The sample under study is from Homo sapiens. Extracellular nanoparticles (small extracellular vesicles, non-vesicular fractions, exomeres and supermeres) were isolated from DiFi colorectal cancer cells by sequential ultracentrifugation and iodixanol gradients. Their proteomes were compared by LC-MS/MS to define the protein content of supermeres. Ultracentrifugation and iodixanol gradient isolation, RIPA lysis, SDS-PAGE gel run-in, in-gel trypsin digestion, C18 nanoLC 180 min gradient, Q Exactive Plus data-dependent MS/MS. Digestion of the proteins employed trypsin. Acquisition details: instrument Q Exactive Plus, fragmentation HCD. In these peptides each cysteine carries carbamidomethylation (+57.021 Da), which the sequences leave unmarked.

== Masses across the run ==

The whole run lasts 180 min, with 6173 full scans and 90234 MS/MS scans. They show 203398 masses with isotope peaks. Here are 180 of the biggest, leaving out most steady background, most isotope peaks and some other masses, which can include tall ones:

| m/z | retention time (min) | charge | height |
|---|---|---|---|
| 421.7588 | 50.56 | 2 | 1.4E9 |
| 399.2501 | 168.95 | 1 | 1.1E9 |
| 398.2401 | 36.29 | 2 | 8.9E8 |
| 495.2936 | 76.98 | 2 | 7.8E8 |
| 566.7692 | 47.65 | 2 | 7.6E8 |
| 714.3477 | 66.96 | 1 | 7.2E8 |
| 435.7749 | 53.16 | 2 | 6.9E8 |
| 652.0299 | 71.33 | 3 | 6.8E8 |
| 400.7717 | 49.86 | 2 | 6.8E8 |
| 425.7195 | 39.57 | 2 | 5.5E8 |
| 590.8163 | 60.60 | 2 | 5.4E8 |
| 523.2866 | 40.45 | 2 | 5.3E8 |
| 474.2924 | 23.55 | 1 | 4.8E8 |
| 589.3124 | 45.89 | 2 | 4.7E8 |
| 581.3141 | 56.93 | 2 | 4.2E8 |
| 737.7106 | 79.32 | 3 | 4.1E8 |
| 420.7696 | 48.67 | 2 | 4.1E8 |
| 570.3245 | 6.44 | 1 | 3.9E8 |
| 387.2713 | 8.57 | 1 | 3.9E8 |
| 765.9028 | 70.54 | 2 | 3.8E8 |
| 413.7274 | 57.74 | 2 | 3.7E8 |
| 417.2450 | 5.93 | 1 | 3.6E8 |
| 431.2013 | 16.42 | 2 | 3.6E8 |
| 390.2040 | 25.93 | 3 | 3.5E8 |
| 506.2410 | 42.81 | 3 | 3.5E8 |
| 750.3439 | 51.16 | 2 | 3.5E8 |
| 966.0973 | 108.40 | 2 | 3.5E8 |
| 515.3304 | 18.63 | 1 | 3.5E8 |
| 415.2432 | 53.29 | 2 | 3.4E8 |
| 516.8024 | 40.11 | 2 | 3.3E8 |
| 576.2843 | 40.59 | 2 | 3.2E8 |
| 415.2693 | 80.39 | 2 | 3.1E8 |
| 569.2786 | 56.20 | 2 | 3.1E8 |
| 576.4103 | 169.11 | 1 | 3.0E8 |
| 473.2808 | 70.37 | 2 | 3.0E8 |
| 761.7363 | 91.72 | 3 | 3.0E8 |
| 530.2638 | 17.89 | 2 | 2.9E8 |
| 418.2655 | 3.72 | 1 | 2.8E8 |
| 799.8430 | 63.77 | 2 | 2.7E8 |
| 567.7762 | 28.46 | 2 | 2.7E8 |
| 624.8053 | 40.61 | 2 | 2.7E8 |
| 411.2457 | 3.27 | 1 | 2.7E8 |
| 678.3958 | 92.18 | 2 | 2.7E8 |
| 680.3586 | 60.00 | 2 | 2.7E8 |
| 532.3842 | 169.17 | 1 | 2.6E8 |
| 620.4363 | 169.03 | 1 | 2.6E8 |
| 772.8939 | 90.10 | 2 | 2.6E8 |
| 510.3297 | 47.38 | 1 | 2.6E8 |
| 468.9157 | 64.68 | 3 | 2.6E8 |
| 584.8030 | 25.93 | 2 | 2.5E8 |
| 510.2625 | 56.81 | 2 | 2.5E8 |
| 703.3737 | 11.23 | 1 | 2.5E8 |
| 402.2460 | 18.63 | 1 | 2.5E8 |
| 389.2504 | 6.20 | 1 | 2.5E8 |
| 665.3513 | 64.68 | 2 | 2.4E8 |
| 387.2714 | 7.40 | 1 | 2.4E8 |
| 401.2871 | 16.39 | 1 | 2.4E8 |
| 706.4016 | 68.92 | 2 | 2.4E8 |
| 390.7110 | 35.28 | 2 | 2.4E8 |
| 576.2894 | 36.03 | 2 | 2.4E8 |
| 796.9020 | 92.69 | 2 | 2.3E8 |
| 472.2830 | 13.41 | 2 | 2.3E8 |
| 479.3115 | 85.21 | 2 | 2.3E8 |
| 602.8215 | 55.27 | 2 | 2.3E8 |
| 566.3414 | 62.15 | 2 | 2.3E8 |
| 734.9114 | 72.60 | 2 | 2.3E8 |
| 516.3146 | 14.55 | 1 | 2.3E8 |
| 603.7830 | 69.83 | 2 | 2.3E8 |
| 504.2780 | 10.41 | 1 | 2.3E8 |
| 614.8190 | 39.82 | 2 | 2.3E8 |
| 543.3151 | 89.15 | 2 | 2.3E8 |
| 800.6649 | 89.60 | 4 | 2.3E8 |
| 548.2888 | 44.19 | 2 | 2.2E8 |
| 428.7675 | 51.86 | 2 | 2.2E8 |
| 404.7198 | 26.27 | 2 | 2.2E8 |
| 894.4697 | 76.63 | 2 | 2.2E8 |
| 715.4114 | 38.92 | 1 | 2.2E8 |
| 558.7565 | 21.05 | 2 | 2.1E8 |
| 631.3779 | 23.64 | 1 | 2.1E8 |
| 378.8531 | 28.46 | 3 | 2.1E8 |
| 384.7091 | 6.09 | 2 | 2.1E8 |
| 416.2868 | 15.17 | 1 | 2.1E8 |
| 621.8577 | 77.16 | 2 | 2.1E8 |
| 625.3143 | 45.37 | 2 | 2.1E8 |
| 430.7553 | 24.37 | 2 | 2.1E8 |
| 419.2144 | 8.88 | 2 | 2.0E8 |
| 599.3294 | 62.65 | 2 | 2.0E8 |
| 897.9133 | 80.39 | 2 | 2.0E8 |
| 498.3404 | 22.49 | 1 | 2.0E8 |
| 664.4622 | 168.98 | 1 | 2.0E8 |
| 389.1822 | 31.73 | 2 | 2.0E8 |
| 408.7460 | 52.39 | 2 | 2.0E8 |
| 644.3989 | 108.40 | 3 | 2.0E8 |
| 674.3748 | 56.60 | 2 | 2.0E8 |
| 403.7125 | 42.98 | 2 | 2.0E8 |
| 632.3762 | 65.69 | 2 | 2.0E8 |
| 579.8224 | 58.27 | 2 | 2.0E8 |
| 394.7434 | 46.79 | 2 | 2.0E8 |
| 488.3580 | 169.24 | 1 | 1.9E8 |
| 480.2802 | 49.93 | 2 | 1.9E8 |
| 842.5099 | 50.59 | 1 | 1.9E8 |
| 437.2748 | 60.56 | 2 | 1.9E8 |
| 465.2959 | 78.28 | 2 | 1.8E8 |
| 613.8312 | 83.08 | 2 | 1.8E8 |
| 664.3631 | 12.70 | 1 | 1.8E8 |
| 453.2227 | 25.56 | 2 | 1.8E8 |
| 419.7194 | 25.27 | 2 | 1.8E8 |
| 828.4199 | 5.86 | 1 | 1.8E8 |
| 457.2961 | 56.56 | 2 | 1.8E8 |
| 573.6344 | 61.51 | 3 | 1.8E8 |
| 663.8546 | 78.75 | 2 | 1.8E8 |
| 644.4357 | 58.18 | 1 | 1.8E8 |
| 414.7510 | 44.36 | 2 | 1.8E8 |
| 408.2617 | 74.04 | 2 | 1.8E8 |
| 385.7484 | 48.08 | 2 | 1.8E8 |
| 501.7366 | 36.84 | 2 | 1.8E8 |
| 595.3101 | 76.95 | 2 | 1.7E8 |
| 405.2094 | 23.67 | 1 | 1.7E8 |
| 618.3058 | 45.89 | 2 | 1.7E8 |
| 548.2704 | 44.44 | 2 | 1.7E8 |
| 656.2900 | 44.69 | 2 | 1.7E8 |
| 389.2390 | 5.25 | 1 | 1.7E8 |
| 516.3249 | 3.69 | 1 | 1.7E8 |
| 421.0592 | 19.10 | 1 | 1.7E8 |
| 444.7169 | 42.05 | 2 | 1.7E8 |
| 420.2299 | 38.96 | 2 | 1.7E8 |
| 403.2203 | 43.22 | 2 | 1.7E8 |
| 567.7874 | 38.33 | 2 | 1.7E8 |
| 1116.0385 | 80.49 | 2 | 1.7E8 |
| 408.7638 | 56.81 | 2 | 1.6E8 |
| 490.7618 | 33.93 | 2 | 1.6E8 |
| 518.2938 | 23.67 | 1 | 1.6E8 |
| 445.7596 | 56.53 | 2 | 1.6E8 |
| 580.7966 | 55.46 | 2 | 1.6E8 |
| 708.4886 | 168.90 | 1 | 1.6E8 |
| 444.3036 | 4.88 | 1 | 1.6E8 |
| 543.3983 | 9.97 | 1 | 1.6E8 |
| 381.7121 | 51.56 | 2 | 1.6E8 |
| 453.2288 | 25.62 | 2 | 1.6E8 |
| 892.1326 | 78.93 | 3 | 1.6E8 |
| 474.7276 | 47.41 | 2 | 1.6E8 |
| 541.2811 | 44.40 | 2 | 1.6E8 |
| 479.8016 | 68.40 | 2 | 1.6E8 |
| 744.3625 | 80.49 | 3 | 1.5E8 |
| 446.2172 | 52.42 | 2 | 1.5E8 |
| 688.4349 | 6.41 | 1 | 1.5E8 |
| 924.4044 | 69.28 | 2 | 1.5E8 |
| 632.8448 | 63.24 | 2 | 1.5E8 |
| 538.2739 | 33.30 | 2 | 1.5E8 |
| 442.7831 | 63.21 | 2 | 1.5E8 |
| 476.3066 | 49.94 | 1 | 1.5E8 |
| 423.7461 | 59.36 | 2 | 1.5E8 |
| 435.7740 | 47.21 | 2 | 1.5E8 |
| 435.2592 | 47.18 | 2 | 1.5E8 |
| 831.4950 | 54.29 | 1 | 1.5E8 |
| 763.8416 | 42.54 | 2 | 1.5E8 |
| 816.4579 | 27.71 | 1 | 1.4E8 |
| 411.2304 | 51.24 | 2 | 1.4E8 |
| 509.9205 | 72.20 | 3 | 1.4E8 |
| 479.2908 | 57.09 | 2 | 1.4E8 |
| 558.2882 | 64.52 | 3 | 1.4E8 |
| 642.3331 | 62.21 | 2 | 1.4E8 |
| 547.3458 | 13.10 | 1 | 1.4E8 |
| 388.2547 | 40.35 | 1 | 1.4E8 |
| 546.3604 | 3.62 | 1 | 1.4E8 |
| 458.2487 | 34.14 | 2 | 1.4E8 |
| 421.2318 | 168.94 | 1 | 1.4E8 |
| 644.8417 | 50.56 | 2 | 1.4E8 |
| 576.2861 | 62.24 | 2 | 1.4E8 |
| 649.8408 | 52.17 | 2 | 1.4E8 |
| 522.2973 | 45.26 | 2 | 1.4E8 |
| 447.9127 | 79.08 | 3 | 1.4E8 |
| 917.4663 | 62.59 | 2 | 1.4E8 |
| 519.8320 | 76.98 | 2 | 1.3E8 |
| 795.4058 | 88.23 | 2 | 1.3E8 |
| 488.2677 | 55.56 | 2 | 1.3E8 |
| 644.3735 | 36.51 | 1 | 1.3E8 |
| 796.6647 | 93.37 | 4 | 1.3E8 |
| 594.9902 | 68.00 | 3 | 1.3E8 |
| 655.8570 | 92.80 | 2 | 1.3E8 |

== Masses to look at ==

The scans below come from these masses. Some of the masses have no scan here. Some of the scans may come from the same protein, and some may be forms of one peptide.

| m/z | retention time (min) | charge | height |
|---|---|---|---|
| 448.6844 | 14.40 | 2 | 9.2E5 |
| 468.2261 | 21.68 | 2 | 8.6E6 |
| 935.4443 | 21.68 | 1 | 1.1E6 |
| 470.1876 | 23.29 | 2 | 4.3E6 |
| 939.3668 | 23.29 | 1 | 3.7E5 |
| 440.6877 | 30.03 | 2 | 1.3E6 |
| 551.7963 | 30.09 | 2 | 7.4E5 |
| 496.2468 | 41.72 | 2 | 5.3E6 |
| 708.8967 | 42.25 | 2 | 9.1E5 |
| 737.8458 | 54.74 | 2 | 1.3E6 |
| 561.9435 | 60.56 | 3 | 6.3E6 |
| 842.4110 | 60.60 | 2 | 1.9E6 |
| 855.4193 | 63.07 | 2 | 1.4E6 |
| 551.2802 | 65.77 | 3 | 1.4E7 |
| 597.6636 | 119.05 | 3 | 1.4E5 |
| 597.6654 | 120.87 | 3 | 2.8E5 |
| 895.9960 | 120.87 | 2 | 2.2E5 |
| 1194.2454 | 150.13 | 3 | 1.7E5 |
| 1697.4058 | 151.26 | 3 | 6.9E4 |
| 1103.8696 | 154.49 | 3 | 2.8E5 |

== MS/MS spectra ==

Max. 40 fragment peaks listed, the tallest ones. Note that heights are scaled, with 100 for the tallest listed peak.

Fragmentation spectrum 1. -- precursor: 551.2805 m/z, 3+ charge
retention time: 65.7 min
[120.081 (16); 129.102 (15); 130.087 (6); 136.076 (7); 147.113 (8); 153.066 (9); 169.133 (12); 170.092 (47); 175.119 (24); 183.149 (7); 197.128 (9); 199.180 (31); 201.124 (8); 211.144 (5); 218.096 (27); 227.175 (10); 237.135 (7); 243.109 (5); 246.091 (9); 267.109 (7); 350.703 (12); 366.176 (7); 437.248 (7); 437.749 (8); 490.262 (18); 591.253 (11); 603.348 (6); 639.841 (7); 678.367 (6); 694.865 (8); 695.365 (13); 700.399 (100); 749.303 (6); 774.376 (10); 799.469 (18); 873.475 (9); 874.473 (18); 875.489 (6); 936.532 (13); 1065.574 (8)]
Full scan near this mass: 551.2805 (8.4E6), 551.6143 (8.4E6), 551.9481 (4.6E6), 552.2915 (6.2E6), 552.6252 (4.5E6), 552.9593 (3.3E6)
Ranking:
1. NMQNVEHVPLSLDR | 0.99
Ions assigned:
[120.081 (16) "unassigned"; 129.102 (15) "unassigned"; 130.087 (6) "unassigned"; 136.076 (7) "unassigned"; 147.113 (8) "unassigned"; 153.066 (9) "unassigned"; 169.133 (12) "int. VP-28"; 170.092 (47) "unassigned"; 175.119 (24) "y1"; 183.149 (7) "int. PL-28"; 197.128 (9) "int. VP"; 199.180 (31) "unassigned"; 201.124 (8) "int. LS"; 211.144 (5) "int. PL"; 218.096 (27) "a2"; 227.175 (10) "unassigned"; 237.135 (7) "int. HV"; 243.109 (5) "int. QN"; 246.091 (9) "b2"; 267.109 (7) "int. EH"; 350.703 (12) "y6^2"; 366.176 (7) "int. VEH"; 437.248 (7) "unassigned"; 437.749 (8) "unassigned"; 490.262 (18) "y4"; 591.253 (11) "unassigned"; 603.348 (6) "y5"; 639.841 (7) "y11^2"; 678.367 (6) "unassigned"; 694.865 (8) "y12-18^2"; 695.365 (13) "y12-17^2"; 700.399 (100) "y6"; 749.303 (6) "unassigned"; 774.376 (10) "unassigned"; 799.469 (18) "y7"; 873.475 (9) "unassigned"; 874.473 (18) "unassigned"; 875.489 (6) "unassigned"; 936.532 (13) "y8"; 1065.574 (8) "y9"]

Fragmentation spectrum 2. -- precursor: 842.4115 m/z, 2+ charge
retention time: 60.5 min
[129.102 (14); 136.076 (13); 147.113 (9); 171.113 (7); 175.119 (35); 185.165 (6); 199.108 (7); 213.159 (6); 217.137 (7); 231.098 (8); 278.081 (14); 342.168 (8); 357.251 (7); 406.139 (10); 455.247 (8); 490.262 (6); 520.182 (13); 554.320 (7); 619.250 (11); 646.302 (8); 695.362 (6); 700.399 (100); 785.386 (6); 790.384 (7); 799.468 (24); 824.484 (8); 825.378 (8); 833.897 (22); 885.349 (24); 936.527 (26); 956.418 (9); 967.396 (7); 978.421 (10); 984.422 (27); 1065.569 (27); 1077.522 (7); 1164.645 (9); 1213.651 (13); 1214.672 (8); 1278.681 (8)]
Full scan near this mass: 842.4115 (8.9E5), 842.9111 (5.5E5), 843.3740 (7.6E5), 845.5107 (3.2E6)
Compared with scan 1, this peptide measures about 31.99 Da heavier. The peaks in common include that scan's y1, y4, y6, y7, y8 and y9. Moved by the same mass: scan 1's b2 to 278.081.
Ranking:
1. NM(diox)QNVEHVPLSLDR | 0.90
Ions assigned:
[129.102 (14) "unassigned"; 136.076 (13) "unassigned"; 147.113 (9) "unassigned"; 171.113 (7) "unassigned"; 175.119 (35) "y1"; 185.165 (6) "unassigned"; 199.108 (7) "unassigned"; 213.159 (6) "unassigned"; 217.137 (7) "unassigned"; 231.098 (8) "unassigned"; 278.081 (14) "b2"; 342.168 (8) "unassigned"; 357.251 (7) "unassigned"; 406.139 (10) "b3"; 455.247 (8) "unassigned"; 490.262 (6) "y4"; 520.182 (13) "b4"; 554.320 (7) "unassigned"; 619.250 (11) "b5"; 646.302 (8) "unassigned"; 695.362 (6) "y12-17^2"; 700.399 (100) "y6"; 785.386 (6) "y13^2"; 790.384 (7) "unassigned"; 799.468 (24) "y7"; 824.484 (8) "unassigned"; 825.378 (8) "unassigned"; 833.897 (22) "precursor-17^2"; 885.349 (24) "b7"; 936.527 (26) "y8"; 956.418 (9) "unassigned"; 967.396 (7) "b8-17"; 978.421 (10) "unassigned"; 984.422 (27) "b8"; 1065.569 (27) "y9"; 1077.522 (7) "unassigned"; 1164.645 (9) "y10"; 1213.651 (13) "unassigned"; 1214.672 (8) "unassigned"; 1278.681 (8) "y11"]

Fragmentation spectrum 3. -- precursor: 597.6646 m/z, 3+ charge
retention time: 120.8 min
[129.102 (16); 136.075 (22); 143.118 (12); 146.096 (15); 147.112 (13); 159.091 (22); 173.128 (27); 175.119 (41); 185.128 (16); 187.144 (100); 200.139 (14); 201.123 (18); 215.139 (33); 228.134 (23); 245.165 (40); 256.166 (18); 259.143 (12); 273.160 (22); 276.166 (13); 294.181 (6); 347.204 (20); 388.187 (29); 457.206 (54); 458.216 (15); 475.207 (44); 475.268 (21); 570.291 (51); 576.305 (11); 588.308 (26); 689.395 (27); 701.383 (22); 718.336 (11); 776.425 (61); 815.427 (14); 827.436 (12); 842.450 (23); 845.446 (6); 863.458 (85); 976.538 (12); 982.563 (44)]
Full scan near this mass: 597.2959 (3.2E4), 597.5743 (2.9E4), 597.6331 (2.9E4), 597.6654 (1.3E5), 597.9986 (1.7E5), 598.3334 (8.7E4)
Ranking:
1. (+26)-VFDSLLNLSSTLQATR | 0.90
Ions assigned:
[129.102 (16) "unassigned"; 136.075 (22) "unassigned"; 143.118 (12) "unassigned"; 146.096 (15) "unassigned"; 147.112 (13) "unassigned"; 159.091 (22) "unassigned"; 173.128 (27) "int. SL-28"; 175.119 (41) "y1"; 185.128 (16) "unassigned"; 187.144 (100) "int. TL-28"; 200.139 (14) "int. LN-28"; 201.123 (18) "int. SL"; 215.139 (33) "int. TL"; 228.134 (23) "int. LN"; 245.165 (40) "a2"; 256.166 (18) "unassigned"; 259.143 (12) "y2-17"; 273.160 (22) "b2"; 276.166 (13) "y2"; 294.181 (6) "unassigned"; 347.204 (20) "y3"; 388.187 (29) "b3"; 457.206 (54) "b4-18"; 458.216 (15) "unassigned"; 475.207 (44) "unassigned"; 475.268 (21) "unassigned"; 570.291 (51) "b5-18"; 576.305 (11) "unassigned"; 588.308 (26) "b5"; 689.395 (27) "y6"; 701.383 (22) "b6"; 718.336 (11) "unassigned"; 776.425 (61) "y7"; 815.427 (14) "b7"; 827.436 (12) "unassigned"; 842.450 (23) "unassigned"; 845.446 (6) "y8-18"; 863.458 (85) "y8"; 976.538 (12) "y9"; 982.563 (44) "unassigned"]

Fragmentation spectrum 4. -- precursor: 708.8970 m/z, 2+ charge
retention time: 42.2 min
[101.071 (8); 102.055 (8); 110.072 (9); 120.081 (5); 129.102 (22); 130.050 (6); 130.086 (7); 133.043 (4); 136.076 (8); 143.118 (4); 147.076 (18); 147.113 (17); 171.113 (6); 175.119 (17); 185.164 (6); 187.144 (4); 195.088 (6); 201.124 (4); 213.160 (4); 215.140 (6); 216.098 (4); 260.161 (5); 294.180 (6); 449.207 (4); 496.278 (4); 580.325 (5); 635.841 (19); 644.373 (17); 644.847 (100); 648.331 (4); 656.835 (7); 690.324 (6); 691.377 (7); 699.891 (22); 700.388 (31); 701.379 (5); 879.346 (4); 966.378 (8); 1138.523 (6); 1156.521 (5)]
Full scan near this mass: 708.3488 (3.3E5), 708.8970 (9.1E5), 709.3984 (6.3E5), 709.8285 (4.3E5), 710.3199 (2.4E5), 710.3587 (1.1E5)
Ranking:
1. EGIREETVSLRK | 0.60
Ions assigned:
[101.071 (8) "unassigned"; 102.055 (8) "a1"; 110.072 (9) "unassigned"; 120.081 (5) "unassigned"; 129.102 (22) "y1-18"; 130.050 (6) "unassigned"; 130.086 (7) "y1-17"; 133.043 (4) "unassigned"; 136.076 (8) "unassigned"; 143.118 (4) "unassigned"; 147.076 (18) "unassigned"; 147.113 (17) "y1"; 171.113 (6) "unassigned"; 175.119 (17) "unassigned"; 185.164 (6) "unassigned"; 187.144 (4) "unassigned"; 195.088 (6) "unassigned"; 201.124 (4) "unassigned"; 213.160 (4) "unassigned"; 215.140 (6) "unassigned"; 216.098 (4) "unassigned"; 260.161 (5) "unassigned"; 294.180 (6) "unassigned"; 449.207 (4) "unassigned"; 496.278 (4) "unassigned"; 580.325 (5) "unassigned"; 635.841 (19) "b11^2"; 644.373 (17) "y11^2"; 644.847 (100) "unassigned"; 648.331 (4) "unassigned"; 656.835 (7) "unassigned"; 690.324 (6) "unassigned"; 691.377 (7) "unassigned"; 699.891 (22) "precursor-18^2"; 700.388 (31) "precursor-17^2"; 701.379 (5) "unassigned"; 879.346 (4) "unassigned"; 966.378 (8) "unassigned"; 1138.523 (6) "unassigned"; 1156.521 (5) "unassigned"]

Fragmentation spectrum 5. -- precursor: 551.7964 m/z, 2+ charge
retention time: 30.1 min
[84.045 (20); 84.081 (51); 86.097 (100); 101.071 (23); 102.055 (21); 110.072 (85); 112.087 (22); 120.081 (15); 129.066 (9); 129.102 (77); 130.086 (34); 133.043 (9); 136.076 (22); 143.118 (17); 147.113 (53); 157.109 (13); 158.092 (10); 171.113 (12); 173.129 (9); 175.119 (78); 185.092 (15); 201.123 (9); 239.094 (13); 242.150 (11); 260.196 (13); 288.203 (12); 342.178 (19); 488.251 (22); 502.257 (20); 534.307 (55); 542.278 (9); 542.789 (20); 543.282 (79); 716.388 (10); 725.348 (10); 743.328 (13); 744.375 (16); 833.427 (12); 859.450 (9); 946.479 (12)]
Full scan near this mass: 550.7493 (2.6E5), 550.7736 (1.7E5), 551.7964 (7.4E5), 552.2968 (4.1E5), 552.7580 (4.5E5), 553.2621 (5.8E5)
Ranking:
1. RSVQCLPSR | 0.99
Ions assigned:
[84.045 (20) "imm Q-17"; 84.081 (51) "unassigned"; 86.097 (100) "imm L/I"; 101.071 (23) "imm Q"; 102.055 (21) "unassigned"; 110.072 (85) "unassigned"; 112.087 (22) "imm R-17"; 120.081 (15) "unassigned"; 129.066 (9) "unassigned"; 129.102 (77) "unassigned"; 130.086 (34) "unassigned"; 133.043 (9) "imm C(cam)"; 136.076 (22) "unassigned"; 143.118 (17) "unassigned"; 147.113 (53) "unassigned"; 157.109 (13) "y1-18"; 158.092 (10) "y1-17"; 171.113 (12) "unassigned"; 173.129 (9) "unassigned"; 175.119 (78) "y1"; 185.092 (15) "unassigned"; 201.123 (9) "unassigned"; 239.094 (13) "unassigned"; 242.150 (11) "unassigned"; 260.196 (13) "unassigned"; 288.203 (12) "unassigned"; 342.178 (19) "y3-17"; 488.251 (22) "unassigned"; 502.257 (20) "unassigned"; 534.307 (55) "unassigned"; 542.278 (9) "unassigned"; 542.789 (20) "precursor-18^2"; 543.282 (79) "precursor-17^2"; 716.388 (10) "a6"; 725.348 (10) "unassigned"; 743.328 (13) "unassigned"; 744.375 (16) "b6"; 833.427 (12) "unassigned"; 859.450 (9) "y7"; 946.479 (12) "y8"]

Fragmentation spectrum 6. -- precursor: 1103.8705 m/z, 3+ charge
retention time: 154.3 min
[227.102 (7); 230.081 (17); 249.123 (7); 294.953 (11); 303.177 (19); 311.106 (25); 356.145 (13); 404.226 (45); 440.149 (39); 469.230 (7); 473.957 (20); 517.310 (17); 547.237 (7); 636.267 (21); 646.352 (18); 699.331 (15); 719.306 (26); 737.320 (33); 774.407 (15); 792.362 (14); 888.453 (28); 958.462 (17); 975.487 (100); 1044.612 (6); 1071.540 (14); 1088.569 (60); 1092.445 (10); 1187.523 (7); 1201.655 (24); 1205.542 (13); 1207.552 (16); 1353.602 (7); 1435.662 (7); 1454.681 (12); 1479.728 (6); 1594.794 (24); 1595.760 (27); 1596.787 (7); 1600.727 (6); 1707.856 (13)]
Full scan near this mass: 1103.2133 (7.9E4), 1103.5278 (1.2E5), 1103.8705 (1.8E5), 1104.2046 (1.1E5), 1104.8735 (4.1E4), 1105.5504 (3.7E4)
Ranking:
1. YM(ox)EPVTPEEIFTFIDDYLLSNQELTQR as its M+2 isotope | 0.99
Ions assigned:
[227.102 (7) "int. EP"; 230.081 (17) "unassigned"; 249.123 (7) "int. FT"; 294.953 (11) "unassigned"; 303.177 (19) "y2"; 311.106 (25) "b2"; 356.145 (13) "int. PEE"; 404.226 (45) "y3"; 440.149 (39) "b3"; 469.230 (7) "int. PEEI"; 473.957 (20) "unassigned"; 517.310 (17) "y4"; 547.237 (7) "unassigned"; 636.267 (21) "b5"; 646.352 (18) "y5"; 699.331 (15) "unassigned"; 719.306 (26) "b6-18"; 737.320 (33) "b6"; 774.407 (15) "y6"; 792.362 (14) "unassigned"; 888.453 (28) "y7"; 958.462 (17) "y8-17"; 975.487 (100) "y8"; 1044.612 (6) "unassigned"; 1071.540 (14) "y9-17"; 1088.569 (60) "y9"; 1092.445 (10) "b9"; 1187.523 (7) "b10-18"; 1201.655 (24) "y10"; 1205.542 (13) "b10"; 1207.552 (16) "unassigned"; 1353.602 (7) "unassigned"; 1435.662 (7) "unassigned"; 1454.681 (12) "unassigned"; 1479.728 (6) "y12"; 1594.794 (24) "unassigned"; 1595.760 (27) "unassigned"; 1596.787 (7) "unassigned"; 1600.727 (6) "b13"; 1707.856 (13) "y14"]

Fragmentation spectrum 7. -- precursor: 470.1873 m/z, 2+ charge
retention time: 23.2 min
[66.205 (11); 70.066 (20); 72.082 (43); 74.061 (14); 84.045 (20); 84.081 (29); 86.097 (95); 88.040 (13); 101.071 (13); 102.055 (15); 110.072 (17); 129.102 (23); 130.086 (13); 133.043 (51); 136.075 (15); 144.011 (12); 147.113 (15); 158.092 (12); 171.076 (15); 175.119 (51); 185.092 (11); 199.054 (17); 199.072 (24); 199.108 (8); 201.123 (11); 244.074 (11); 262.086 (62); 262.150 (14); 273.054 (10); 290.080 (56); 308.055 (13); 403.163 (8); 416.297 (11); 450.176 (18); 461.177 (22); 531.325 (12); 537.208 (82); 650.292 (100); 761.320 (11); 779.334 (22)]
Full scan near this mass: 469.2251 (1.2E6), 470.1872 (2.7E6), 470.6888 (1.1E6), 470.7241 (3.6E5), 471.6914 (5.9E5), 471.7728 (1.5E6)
Ranking:
1. CELSCDR | 0.99
Ions assigned:
[66.205 (11) "unassigned"; 70.066 (20) "unassigned"; 72.082 (43) "unassigned"; 74.061 (14) "unassigned"; 84.045 (20) "imm E-18"; 84.081 (29) "unassigned"; 86.097 (95) "imm L/I"; 88.040 (13) "imm D"; 101.071 (13) "unassigned"; 102.055 (15) "imm E"; 110.072 (17) "unassigned"; 129.102 (23) "unassigned"; 130.086 (13) "unassigned"; 133.043 (51) "a1"; 136.075 (15) "unassigned"; 144.011 (12) "unassigned"; 147.113 (15) "unassigned"; 158.092 (12) "y1-17"; 171.076 (15) "unassigned"; 175.119 (51) "y1"; 185.092 (11) "unassigned"; 199.054 (17) "unassigned"; 199.072 (24) "unassigned"; 199.108 (8) "unassigned"; 201.123 (11) "int. LS"; 244.074 (11) "unassigned"; 262.086 (62) "a2"; 262.150 (14) "unassigned"; 273.054 (10) "unassigned"; 290.080 (56) "b2"; 308.055 (13) "unassigned"; 403.163 (8) "b3"; 416.297 (11) "unassigned"; 450.176 (18) "y3"; 461.177 (22) "precursor-18^2"; 531.325 (12) "unassigned"; 537.208 (82) "y4"; 650.292 (100) "y5"; 761.320 (11) "y6-18"; 779.334 (22) "y6"]

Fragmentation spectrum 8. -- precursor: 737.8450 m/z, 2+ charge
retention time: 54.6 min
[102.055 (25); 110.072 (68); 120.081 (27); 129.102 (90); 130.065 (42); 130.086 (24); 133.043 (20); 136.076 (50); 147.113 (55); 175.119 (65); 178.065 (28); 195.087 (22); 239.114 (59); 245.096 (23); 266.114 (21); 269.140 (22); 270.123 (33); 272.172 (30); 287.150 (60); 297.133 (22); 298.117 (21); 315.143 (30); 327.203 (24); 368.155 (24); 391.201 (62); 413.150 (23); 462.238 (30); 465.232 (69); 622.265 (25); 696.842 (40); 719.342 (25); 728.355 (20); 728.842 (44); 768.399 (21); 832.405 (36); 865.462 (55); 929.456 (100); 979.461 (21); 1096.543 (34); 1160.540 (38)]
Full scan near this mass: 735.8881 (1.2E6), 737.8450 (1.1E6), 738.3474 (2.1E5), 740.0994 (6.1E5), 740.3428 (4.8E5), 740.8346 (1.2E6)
Ranking:
1. QWSGSPPICAPM(ox)K | 0.99
Ions assigned:
[102.055 (25) "unassigned"; 110.072 (68) "unassigned"; 120.081 (27) "unassigned"; 129.102 (90) "y1-18"; 130.065 (42) "unassigned"; 130.086 (24) "y1-17"; 133.043 (20) "imm C(cam)"; 136.076 (50) "unassigned"; 147.113 (55) "y1"; 175.119 (65) "unassigned"; 178.065 (28) "unassigned"; 195.087 (22) "unassigned"; 239.114 (59) "unassigned"; 245.096 (23) "int. PM(ox)"; 266.114 (21) "unassigned"; 269.140 (22) "unassigned"; 270.123 (33) "unassigned"; 272.172 (30) "unassigned"; 287.150 (60) "a2"; 297.133 (22) "b2-18"; 298.117 (21) "b2-17"; 315.143 (30) "b2"; 327.203 (24) "y3-64"; 368.155 (24) "unassigned"; 391.201 (62) "y3"; 413.150 (23) "unassigned"; 462.238 (30) "y4"; 465.232 (69) "y8^2"; 622.265 (25) "y5"; 696.842 (40) "unassigned"; 719.342 (25) "unassigned"; 728.355 (20) "unassigned"; 728.842 (44) "precursor-18^2"; 768.399 (21) "unassigned"; 832.405 (36) "y7"; 865.462 (55) "y8-64"; 929.456 (100) "y8"; 979.461 (21) "unassigned"; 1096.543 (34) "y11-64"; 1160.540 (38) "y11"]

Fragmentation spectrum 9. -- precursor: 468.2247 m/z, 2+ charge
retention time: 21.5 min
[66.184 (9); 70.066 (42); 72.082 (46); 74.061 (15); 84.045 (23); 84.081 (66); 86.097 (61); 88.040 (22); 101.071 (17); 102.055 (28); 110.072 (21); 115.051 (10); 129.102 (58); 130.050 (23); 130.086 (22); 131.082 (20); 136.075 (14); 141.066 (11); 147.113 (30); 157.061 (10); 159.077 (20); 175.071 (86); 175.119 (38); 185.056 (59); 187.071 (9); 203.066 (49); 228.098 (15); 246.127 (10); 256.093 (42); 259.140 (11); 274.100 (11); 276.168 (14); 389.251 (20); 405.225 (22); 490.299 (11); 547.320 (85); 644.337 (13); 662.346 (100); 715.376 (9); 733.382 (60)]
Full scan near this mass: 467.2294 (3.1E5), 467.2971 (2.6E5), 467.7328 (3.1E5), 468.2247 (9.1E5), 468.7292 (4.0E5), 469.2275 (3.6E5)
Ranking:
1. DSADGTITR | 0.99
Ions assigned:
[66.184 (9) "unassigned"; 70.066 (42) "unassigned"; 72.082 (46) "unassigned"; 74.061 (15) "imm T"; 84.045 (23) "unassigned"; 84.081 (66) "unassigned"; 86.097 (61) "imm L/I"; 88.040 (22) "a1"; 101.071 (17) "unassigned"; 102.055 (28) "unassigned"; 110.072 (21) "unassigned"; 115.051 (10) "unassigned"; 129.102 (58) "unassigned"; 130.050 (23) "unassigned"; 130.086 (22) "unassigned"; 131.082 (20) "int. SA-28"; 136.075 (14) "unassigned"; 141.066 (11) "int. SA-18"; 147.113 (30) "unassigned"; 157.061 (10) "unassigned"; 159.077 (20) "int. SA"; 175.071 (86) "a2"; 175.119 (38) "y1"; 185.056 (59) "b2-18"; 187.071 (9) "int. AD"; 203.066 (49) "b2"; 228.098 (15) "unassigned"; 246.127 (10) "unassigned"; 256.093 (42) "b3-18"; 259.140 (11) "y2-17"; 274.100 (11) "b3"; 276.168 (14) "y2"; 389.251 (20) "y3"; 405.225 (22) "unassigned"; 490.299 (11) "y4"; 547.320 (85) "y5"; 644.337 (13) "y6-18"; 662.346 (100) "y6"; 715.376 (9) "y7-18"; 733.382 (60) "y7"]

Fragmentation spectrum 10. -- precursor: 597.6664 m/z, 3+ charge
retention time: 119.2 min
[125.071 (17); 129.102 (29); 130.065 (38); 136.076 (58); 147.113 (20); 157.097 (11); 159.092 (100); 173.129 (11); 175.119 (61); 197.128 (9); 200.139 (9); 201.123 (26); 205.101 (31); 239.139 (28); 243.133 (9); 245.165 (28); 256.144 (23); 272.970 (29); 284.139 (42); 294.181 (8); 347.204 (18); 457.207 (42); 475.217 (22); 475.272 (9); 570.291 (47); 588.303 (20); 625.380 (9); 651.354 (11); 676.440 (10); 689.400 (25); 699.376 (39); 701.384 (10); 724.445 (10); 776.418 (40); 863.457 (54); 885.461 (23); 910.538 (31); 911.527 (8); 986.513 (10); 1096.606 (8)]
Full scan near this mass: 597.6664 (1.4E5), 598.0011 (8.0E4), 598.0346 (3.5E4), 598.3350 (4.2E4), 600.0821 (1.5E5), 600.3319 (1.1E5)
Same precursor as scan 3, but 2 min earlier. Shared peaks include scan 3's b5, b6, y1, y3, y6, y7 and y8.
Ranking:
1. (+26)-VFDSLLNLSSTLQATR | 0.90
Ions assigned:
[125.071 (17) "unassigned"; 129.102 (29) "unassigned"; 130.065 (38) "unassigned"; 136.076 (58) "unassigned"; 147.113 (20) "unassigned"; 157.097 (11) "unassigned"; 159.092 (100) "unassigned"; 173.129 (11) "unassigned"; 175.119 (61) "y1"; 197.128 (9) "unassigned"; 200.139 (9) "unassigned"; 201.123 (26) "unassigned"; 205.101 (31) "unassigned"; 239.139 (28) "unassigned"; 243.133 (9) "unassigned"; 245.165 (28) "a2"; 256.144 (23) "unassigned"; 272.970 (29) "unassigned"; 284.139 (42) "unassigned"; 294.181 (8) "unassigned"; 347.204 (18) "y3"; 457.207 (42) "b4-18"; 475.217 (22) "b4"; 475.272 (9) "y4"; 570.291 (47) "b5-18"; 588.303 (20) "b5"; 625.380 (9) "unassigned"; 651.354 (11) "unassigned"; 676.440 (10) "unassigned"; 689.400 (25) "y6"; 699.376 (39) "unassigned"; 701.384 (10) "b6"; 724.445 (10) "unassigned"; 776.418 (40) "y7"; 863.457 (54) "y8"; 885.461 (23) "unassigned"; 910.538 (31) "unassigned"; 911.527 (8) "unassigned"; 986.513 (10) "unassigned"; 1096.606 (8) "unassigned"]

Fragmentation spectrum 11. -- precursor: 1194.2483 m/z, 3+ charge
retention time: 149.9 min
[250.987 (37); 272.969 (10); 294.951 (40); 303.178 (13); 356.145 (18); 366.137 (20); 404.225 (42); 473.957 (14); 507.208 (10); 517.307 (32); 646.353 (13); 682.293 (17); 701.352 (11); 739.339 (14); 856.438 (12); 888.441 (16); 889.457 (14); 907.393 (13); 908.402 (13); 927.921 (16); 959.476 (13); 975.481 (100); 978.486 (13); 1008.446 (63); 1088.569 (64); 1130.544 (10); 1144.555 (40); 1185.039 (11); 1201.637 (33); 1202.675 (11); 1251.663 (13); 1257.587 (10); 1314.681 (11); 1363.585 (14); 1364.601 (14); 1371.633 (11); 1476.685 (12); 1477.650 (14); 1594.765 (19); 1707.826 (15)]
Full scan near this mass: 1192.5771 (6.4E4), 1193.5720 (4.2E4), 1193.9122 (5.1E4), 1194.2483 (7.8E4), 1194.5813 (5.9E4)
Ranking:
1. DRYM(ox)EPVTPEEIFTFIDDYLLSNQELTQR as its M+2 isotope | 0.99
Ions assigned:
[250.987 (37) "unassigned"; 272.969 (10) "unassigned"; 294.951 (40) "unassigned"; 303.178 (13) "y2"; 356.145 (18) "b5^2"; 366.137 (20) "unassigned"; 404.225 (42) "y3"; 473.957 (14) "unassigned"; 507.208 (10) "int. IDDY"; 517.307 (32) "y4"; 646.353 (13) "y5"; 682.293 (17) "b11^2"; 701.352 (11) "unassigned"; 739.339 (14) "unassigned"; 856.438 (12) "unassigned"; 888.441 (16) "y7"; 889.457 (14) "unassigned"; 907.393 (13) "b7"; 908.402 (13) "b7 isotope"; 927.921 (16) "b15-17^2"; 959.476 (13) "unassigned"; 975.481 (100) "y8"; 978.486 (13) "y16^2"; 1008.446 (63) "b8"; 1088.569 (64) "y9"; 1130.544 (10) "unassigned"; 1144.555 (40) "unassigned"; 1185.039 (11) "unassigned"; 1201.637 (33) "y10"; 1202.675 (11) "unassigned"; 1251.663 (13) "unassigned"; 1257.587 (10) "unassigned"; 1314.681 (11) "unassigned"; 1363.585 (14) "b11"; 1364.601 (14) "unassigned"; 1371.633 (11) "unassigned"; 1476.685 (12) "b12"; 1477.650 (14) "unassigned"; 1594.765 (19) "y13"; 1707.826 (15) "y14"]

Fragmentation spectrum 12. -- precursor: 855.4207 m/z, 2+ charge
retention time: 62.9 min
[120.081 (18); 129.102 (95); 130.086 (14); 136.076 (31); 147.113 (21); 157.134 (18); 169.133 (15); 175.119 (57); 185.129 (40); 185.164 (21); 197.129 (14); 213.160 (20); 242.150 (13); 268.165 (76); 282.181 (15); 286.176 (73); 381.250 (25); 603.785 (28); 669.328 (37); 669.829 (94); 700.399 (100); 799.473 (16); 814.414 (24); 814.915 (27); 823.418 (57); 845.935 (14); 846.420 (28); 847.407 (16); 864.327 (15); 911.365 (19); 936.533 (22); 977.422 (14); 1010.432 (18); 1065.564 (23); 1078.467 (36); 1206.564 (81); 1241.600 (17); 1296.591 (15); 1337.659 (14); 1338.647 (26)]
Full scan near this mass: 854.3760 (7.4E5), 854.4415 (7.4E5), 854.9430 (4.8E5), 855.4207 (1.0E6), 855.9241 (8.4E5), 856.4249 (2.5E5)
Ranking:
1. (ac)-NM(ox)QNVEHVPLSLDR | 0.30
Ions assigned:
[120.081 (18) "unassigned"; 129.102 (95) "unassigned"; 130.086 (14) "unassigned"; 136.076 (31) "unassigned"; 147.113 (21) "unassigned"; 157.134 (18) "unassigned"; 169.133 (15) "unassigned"; 175.119 (57) "y1"; 185.129 (40) "unassigned"; 185.164 (21) "unassigned"; 197.129 (14) "unassigned"; 213.160 (20) "unassigned"; 242.150 (13) "unassigned"; 268.165 (76) "unassigned"; 282.181 (15) "unassigned"; 286.176 (73) "unassigned"; 381.250 (25) "unassigned"; 603.785 (28) "unassigned"; 669.328 (37) "unassigned"; 669.829 (94) "unassigned"; 700.399 (100) "y6"; 799.473 (16) "y7"; 814.414 (24) "unassigned"; 814.915 (27) "unassigned"; 823.418 (57) "precursor-64^2"; 845.935 (14) "unassigned"; 846.420 (28) "precursor-18^2"; 847.407 (16) "unassigned"; 864.327 (15) "unassigned"; 911.365 (19) "b7"; 936.533 (22) "y8"; 977.422 (14) "unassigned"; 1010.432 (18) "b8"; 1065.564 (23) "y9"; 1078.467 (36) "unassigned"; 1206.564 (81) "unassigned"; 1241.600 (17) "unassigned"; 1296.591 (15) "unassigned"; 1337.659 (14) "unassigned"; 1338.647 (26) "unassigned"]

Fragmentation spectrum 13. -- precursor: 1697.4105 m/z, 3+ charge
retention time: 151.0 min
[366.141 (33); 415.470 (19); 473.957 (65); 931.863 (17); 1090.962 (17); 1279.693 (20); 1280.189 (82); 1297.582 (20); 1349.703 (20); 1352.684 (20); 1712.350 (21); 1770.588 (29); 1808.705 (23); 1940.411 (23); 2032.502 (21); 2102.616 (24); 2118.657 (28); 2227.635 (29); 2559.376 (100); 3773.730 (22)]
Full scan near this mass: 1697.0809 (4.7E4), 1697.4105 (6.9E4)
Ranking: no confident match

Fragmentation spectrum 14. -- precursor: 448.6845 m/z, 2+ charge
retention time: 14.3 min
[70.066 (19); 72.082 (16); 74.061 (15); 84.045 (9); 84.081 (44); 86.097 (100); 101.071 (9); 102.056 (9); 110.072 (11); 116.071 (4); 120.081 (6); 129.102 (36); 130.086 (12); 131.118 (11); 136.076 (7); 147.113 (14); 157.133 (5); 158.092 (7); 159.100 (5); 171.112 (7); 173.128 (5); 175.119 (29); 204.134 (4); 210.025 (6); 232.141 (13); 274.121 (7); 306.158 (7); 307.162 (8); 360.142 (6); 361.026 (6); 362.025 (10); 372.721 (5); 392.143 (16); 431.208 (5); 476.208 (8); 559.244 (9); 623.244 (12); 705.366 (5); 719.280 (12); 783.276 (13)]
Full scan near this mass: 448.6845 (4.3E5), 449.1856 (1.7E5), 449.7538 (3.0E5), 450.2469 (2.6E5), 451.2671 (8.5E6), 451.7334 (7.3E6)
Ranking:
1. ICM(ox)EDGR | 0.99
Ions assigned:
[70.066 (19) "unassigned"; 72.082 (16) "unassigned"; 74.061 (15) "unassigned"; 84.045 (9) "imm E-18"; 84.081 (44) "unassigned"; 86.097 (100) "imm L/I"; 101.071 (9) "unassigned"; 102.056 (9) "imm E"; 110.072 (11) "unassigned"; 116.071 (4) "unassigned"; 120.081 (6) "unassigned"; 129.102 (36) "unassigned"; 130.086 (12) "unassigned"; 131.118 (11) "unassigned"; 136.076 (7) "unassigned"; 147.113 (14) "unassigned"; 157.133 (5) "unassigned"; 158.092 (7) "y1-17"; 159.100 (5) "unassigned"; 171.112 (7) "unassigned"; 173.128 (5) "unassigned"; 175.119 (29) "y1"; 204.134 (4) "unassigned"; 210.025 (6) "unassigned"; 232.141 (13) "y2"; 274.121 (7) "b2"; 306.158 (7) "unassigned"; 307.162 (8) "unassigned"; 360.142 (6) "y6-64^2"; 361.026 (6) "unassigned"; 362.025 (10) "unassigned"; 372.721 (5) "unassigned"; 392.143 (16) "y6^2"; 431.208 (5) "unassigned"; 476.208 (8) "y4"; 559.244 (9) "y5-64"; 623.244 (12) "y5"; 705.366 (5) "unassigned"; 719.280 (12) "y6-64"; 783.276 (13) "y6"]

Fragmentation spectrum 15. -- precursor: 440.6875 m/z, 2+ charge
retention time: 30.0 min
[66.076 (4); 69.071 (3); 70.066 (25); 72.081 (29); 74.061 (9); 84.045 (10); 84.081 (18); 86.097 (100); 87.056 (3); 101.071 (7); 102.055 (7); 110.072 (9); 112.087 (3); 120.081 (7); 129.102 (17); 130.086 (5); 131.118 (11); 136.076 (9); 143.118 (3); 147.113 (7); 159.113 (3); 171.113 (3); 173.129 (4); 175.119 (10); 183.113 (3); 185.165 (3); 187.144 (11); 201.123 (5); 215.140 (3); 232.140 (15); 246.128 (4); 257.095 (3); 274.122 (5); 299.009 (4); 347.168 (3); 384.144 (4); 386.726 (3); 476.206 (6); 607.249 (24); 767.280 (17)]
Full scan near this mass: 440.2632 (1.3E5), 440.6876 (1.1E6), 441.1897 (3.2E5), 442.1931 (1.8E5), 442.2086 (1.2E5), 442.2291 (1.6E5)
Against scan 14, the neutral mass is about 15.99 Da lighter. Shared peaks include scan 14's b2, y1, y2 and y4. Moved by the same mass, divided by the ion's charge: scan 14's y5 to 607.249, y6 to 767.280, y6^2 to 384.144.
Ranking:
1. ICMEDGR | 0.99
Ions assigned:
[66.076 (4) "unassigned"; 69.071 (3) "unassigned"; 70.066 (25) "unassigned"; 72.081 (29) "unassigned"; 74.061 (9) "unassigned"; 84.045 (10) "imm E-18"; 84.081 (18) "unassigned"; 86.097 (100) "imm L/I"; 87.056 (3) "unassigned"; 101.071 (7) "unassigned"; 102.055 (7) "imm E"; 110.072 (9) "unassigned"; 112.087 (3) "imm R-17"; 120.081 (7) "unassigned"; 129.102 (17) "unassigned"; 130.086 (5) "unassigned"; 131.118 (11) "unassigned"; 136.076 (9) "unassigned"; 143.118 (3) "unassigned"; 147.113 (7) "unassigned"; 159.113 (3) "unassigned"; 171.113 (3) "unassigned"; 173.129 (4) "unassigned"; 175.119 (10) "y1"; 183.113 (3) "unassigned"; 185.165 (3) "unassigned"; 187.144 (11) "unassigned"; 201.123 (5) "unassigned"; 215.140 (3) "unassigned"; 232.140 (15) "y2"; 246.128 (4) "a2"; 257.095 (3) "unassigned"; 274.122 (5) "b2"; 299.009 (4) "unassigned"; 347.168 (3) "y3"; 384.144 (4) "y6^2"; 386.726 (3) "unassigned"; 476.206 (6) "y4"; 607.249 (24) "y5"; 767.280 (17) "y6"]

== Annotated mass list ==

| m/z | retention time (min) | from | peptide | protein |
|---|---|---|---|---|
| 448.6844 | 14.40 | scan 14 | ICM(ox)EDGR | SRPX2 |
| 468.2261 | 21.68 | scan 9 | DSADGTITR | SRPX2 |
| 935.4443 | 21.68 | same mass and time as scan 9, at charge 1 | DSADGTITR | SRPX2 |
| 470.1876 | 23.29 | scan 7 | CELSCDR | SRPX2 |
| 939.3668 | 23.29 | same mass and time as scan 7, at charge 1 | CELSCDR | SRPX2 |
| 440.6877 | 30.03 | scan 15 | ICMEDGR | SRPX2 |
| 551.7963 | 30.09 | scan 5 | RSVQCLPSR | SRPX2 |
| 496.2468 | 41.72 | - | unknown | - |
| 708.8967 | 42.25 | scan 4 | EGIREETVSLRK (uncertain) | PSMB1, if the peptide is right |
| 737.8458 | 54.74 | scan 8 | QWSGSPPICAPM(ox)K | SRPX2 |
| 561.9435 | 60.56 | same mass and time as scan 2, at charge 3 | NM(diox)QNVEHVPLSLDR | PSMB1 |
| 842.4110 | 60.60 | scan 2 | NM(diox)QNVEHVPLSLDR | PSMB1 |
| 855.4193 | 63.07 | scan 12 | (ac)-NM(ox)QNVEHVPLSLDR (only a guess) | PSMB1, if the peptide is right |
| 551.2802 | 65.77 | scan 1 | NMQNVEHVPLSLDR | PSMB1 |
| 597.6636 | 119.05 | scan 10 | (+26)-VFDSLLNLSSTLQATR | CLDN1 |
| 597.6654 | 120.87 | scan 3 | (+26)-VFDSLLNLSSTLQATR | CLDN1 |
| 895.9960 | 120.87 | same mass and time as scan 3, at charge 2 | (+26)-VFDSLLNLSSTLQATR | CLDN1 |
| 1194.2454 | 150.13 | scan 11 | DRYM(ox)EPVTPEEIFTFIDDYLLSNQELTQR as its M+2 isotope | SRPX2 |
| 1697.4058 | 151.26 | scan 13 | unknown | - |
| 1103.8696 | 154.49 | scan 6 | YM(ox)EPVTPEEIFTFIDDYLLSNQELTQR as its M+2 isotope | SRPX2 |

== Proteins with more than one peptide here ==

- Scans 5, 6, 7, 8, 9, 11, 14 and 15: 7 peptides of Sushi repeat-containing protein SRPX2 (SRPX2, O60687). These scans cover residues 87-93, 101-109, 162-168, 212-220, 311-323 and 429-457 of its 465 residues.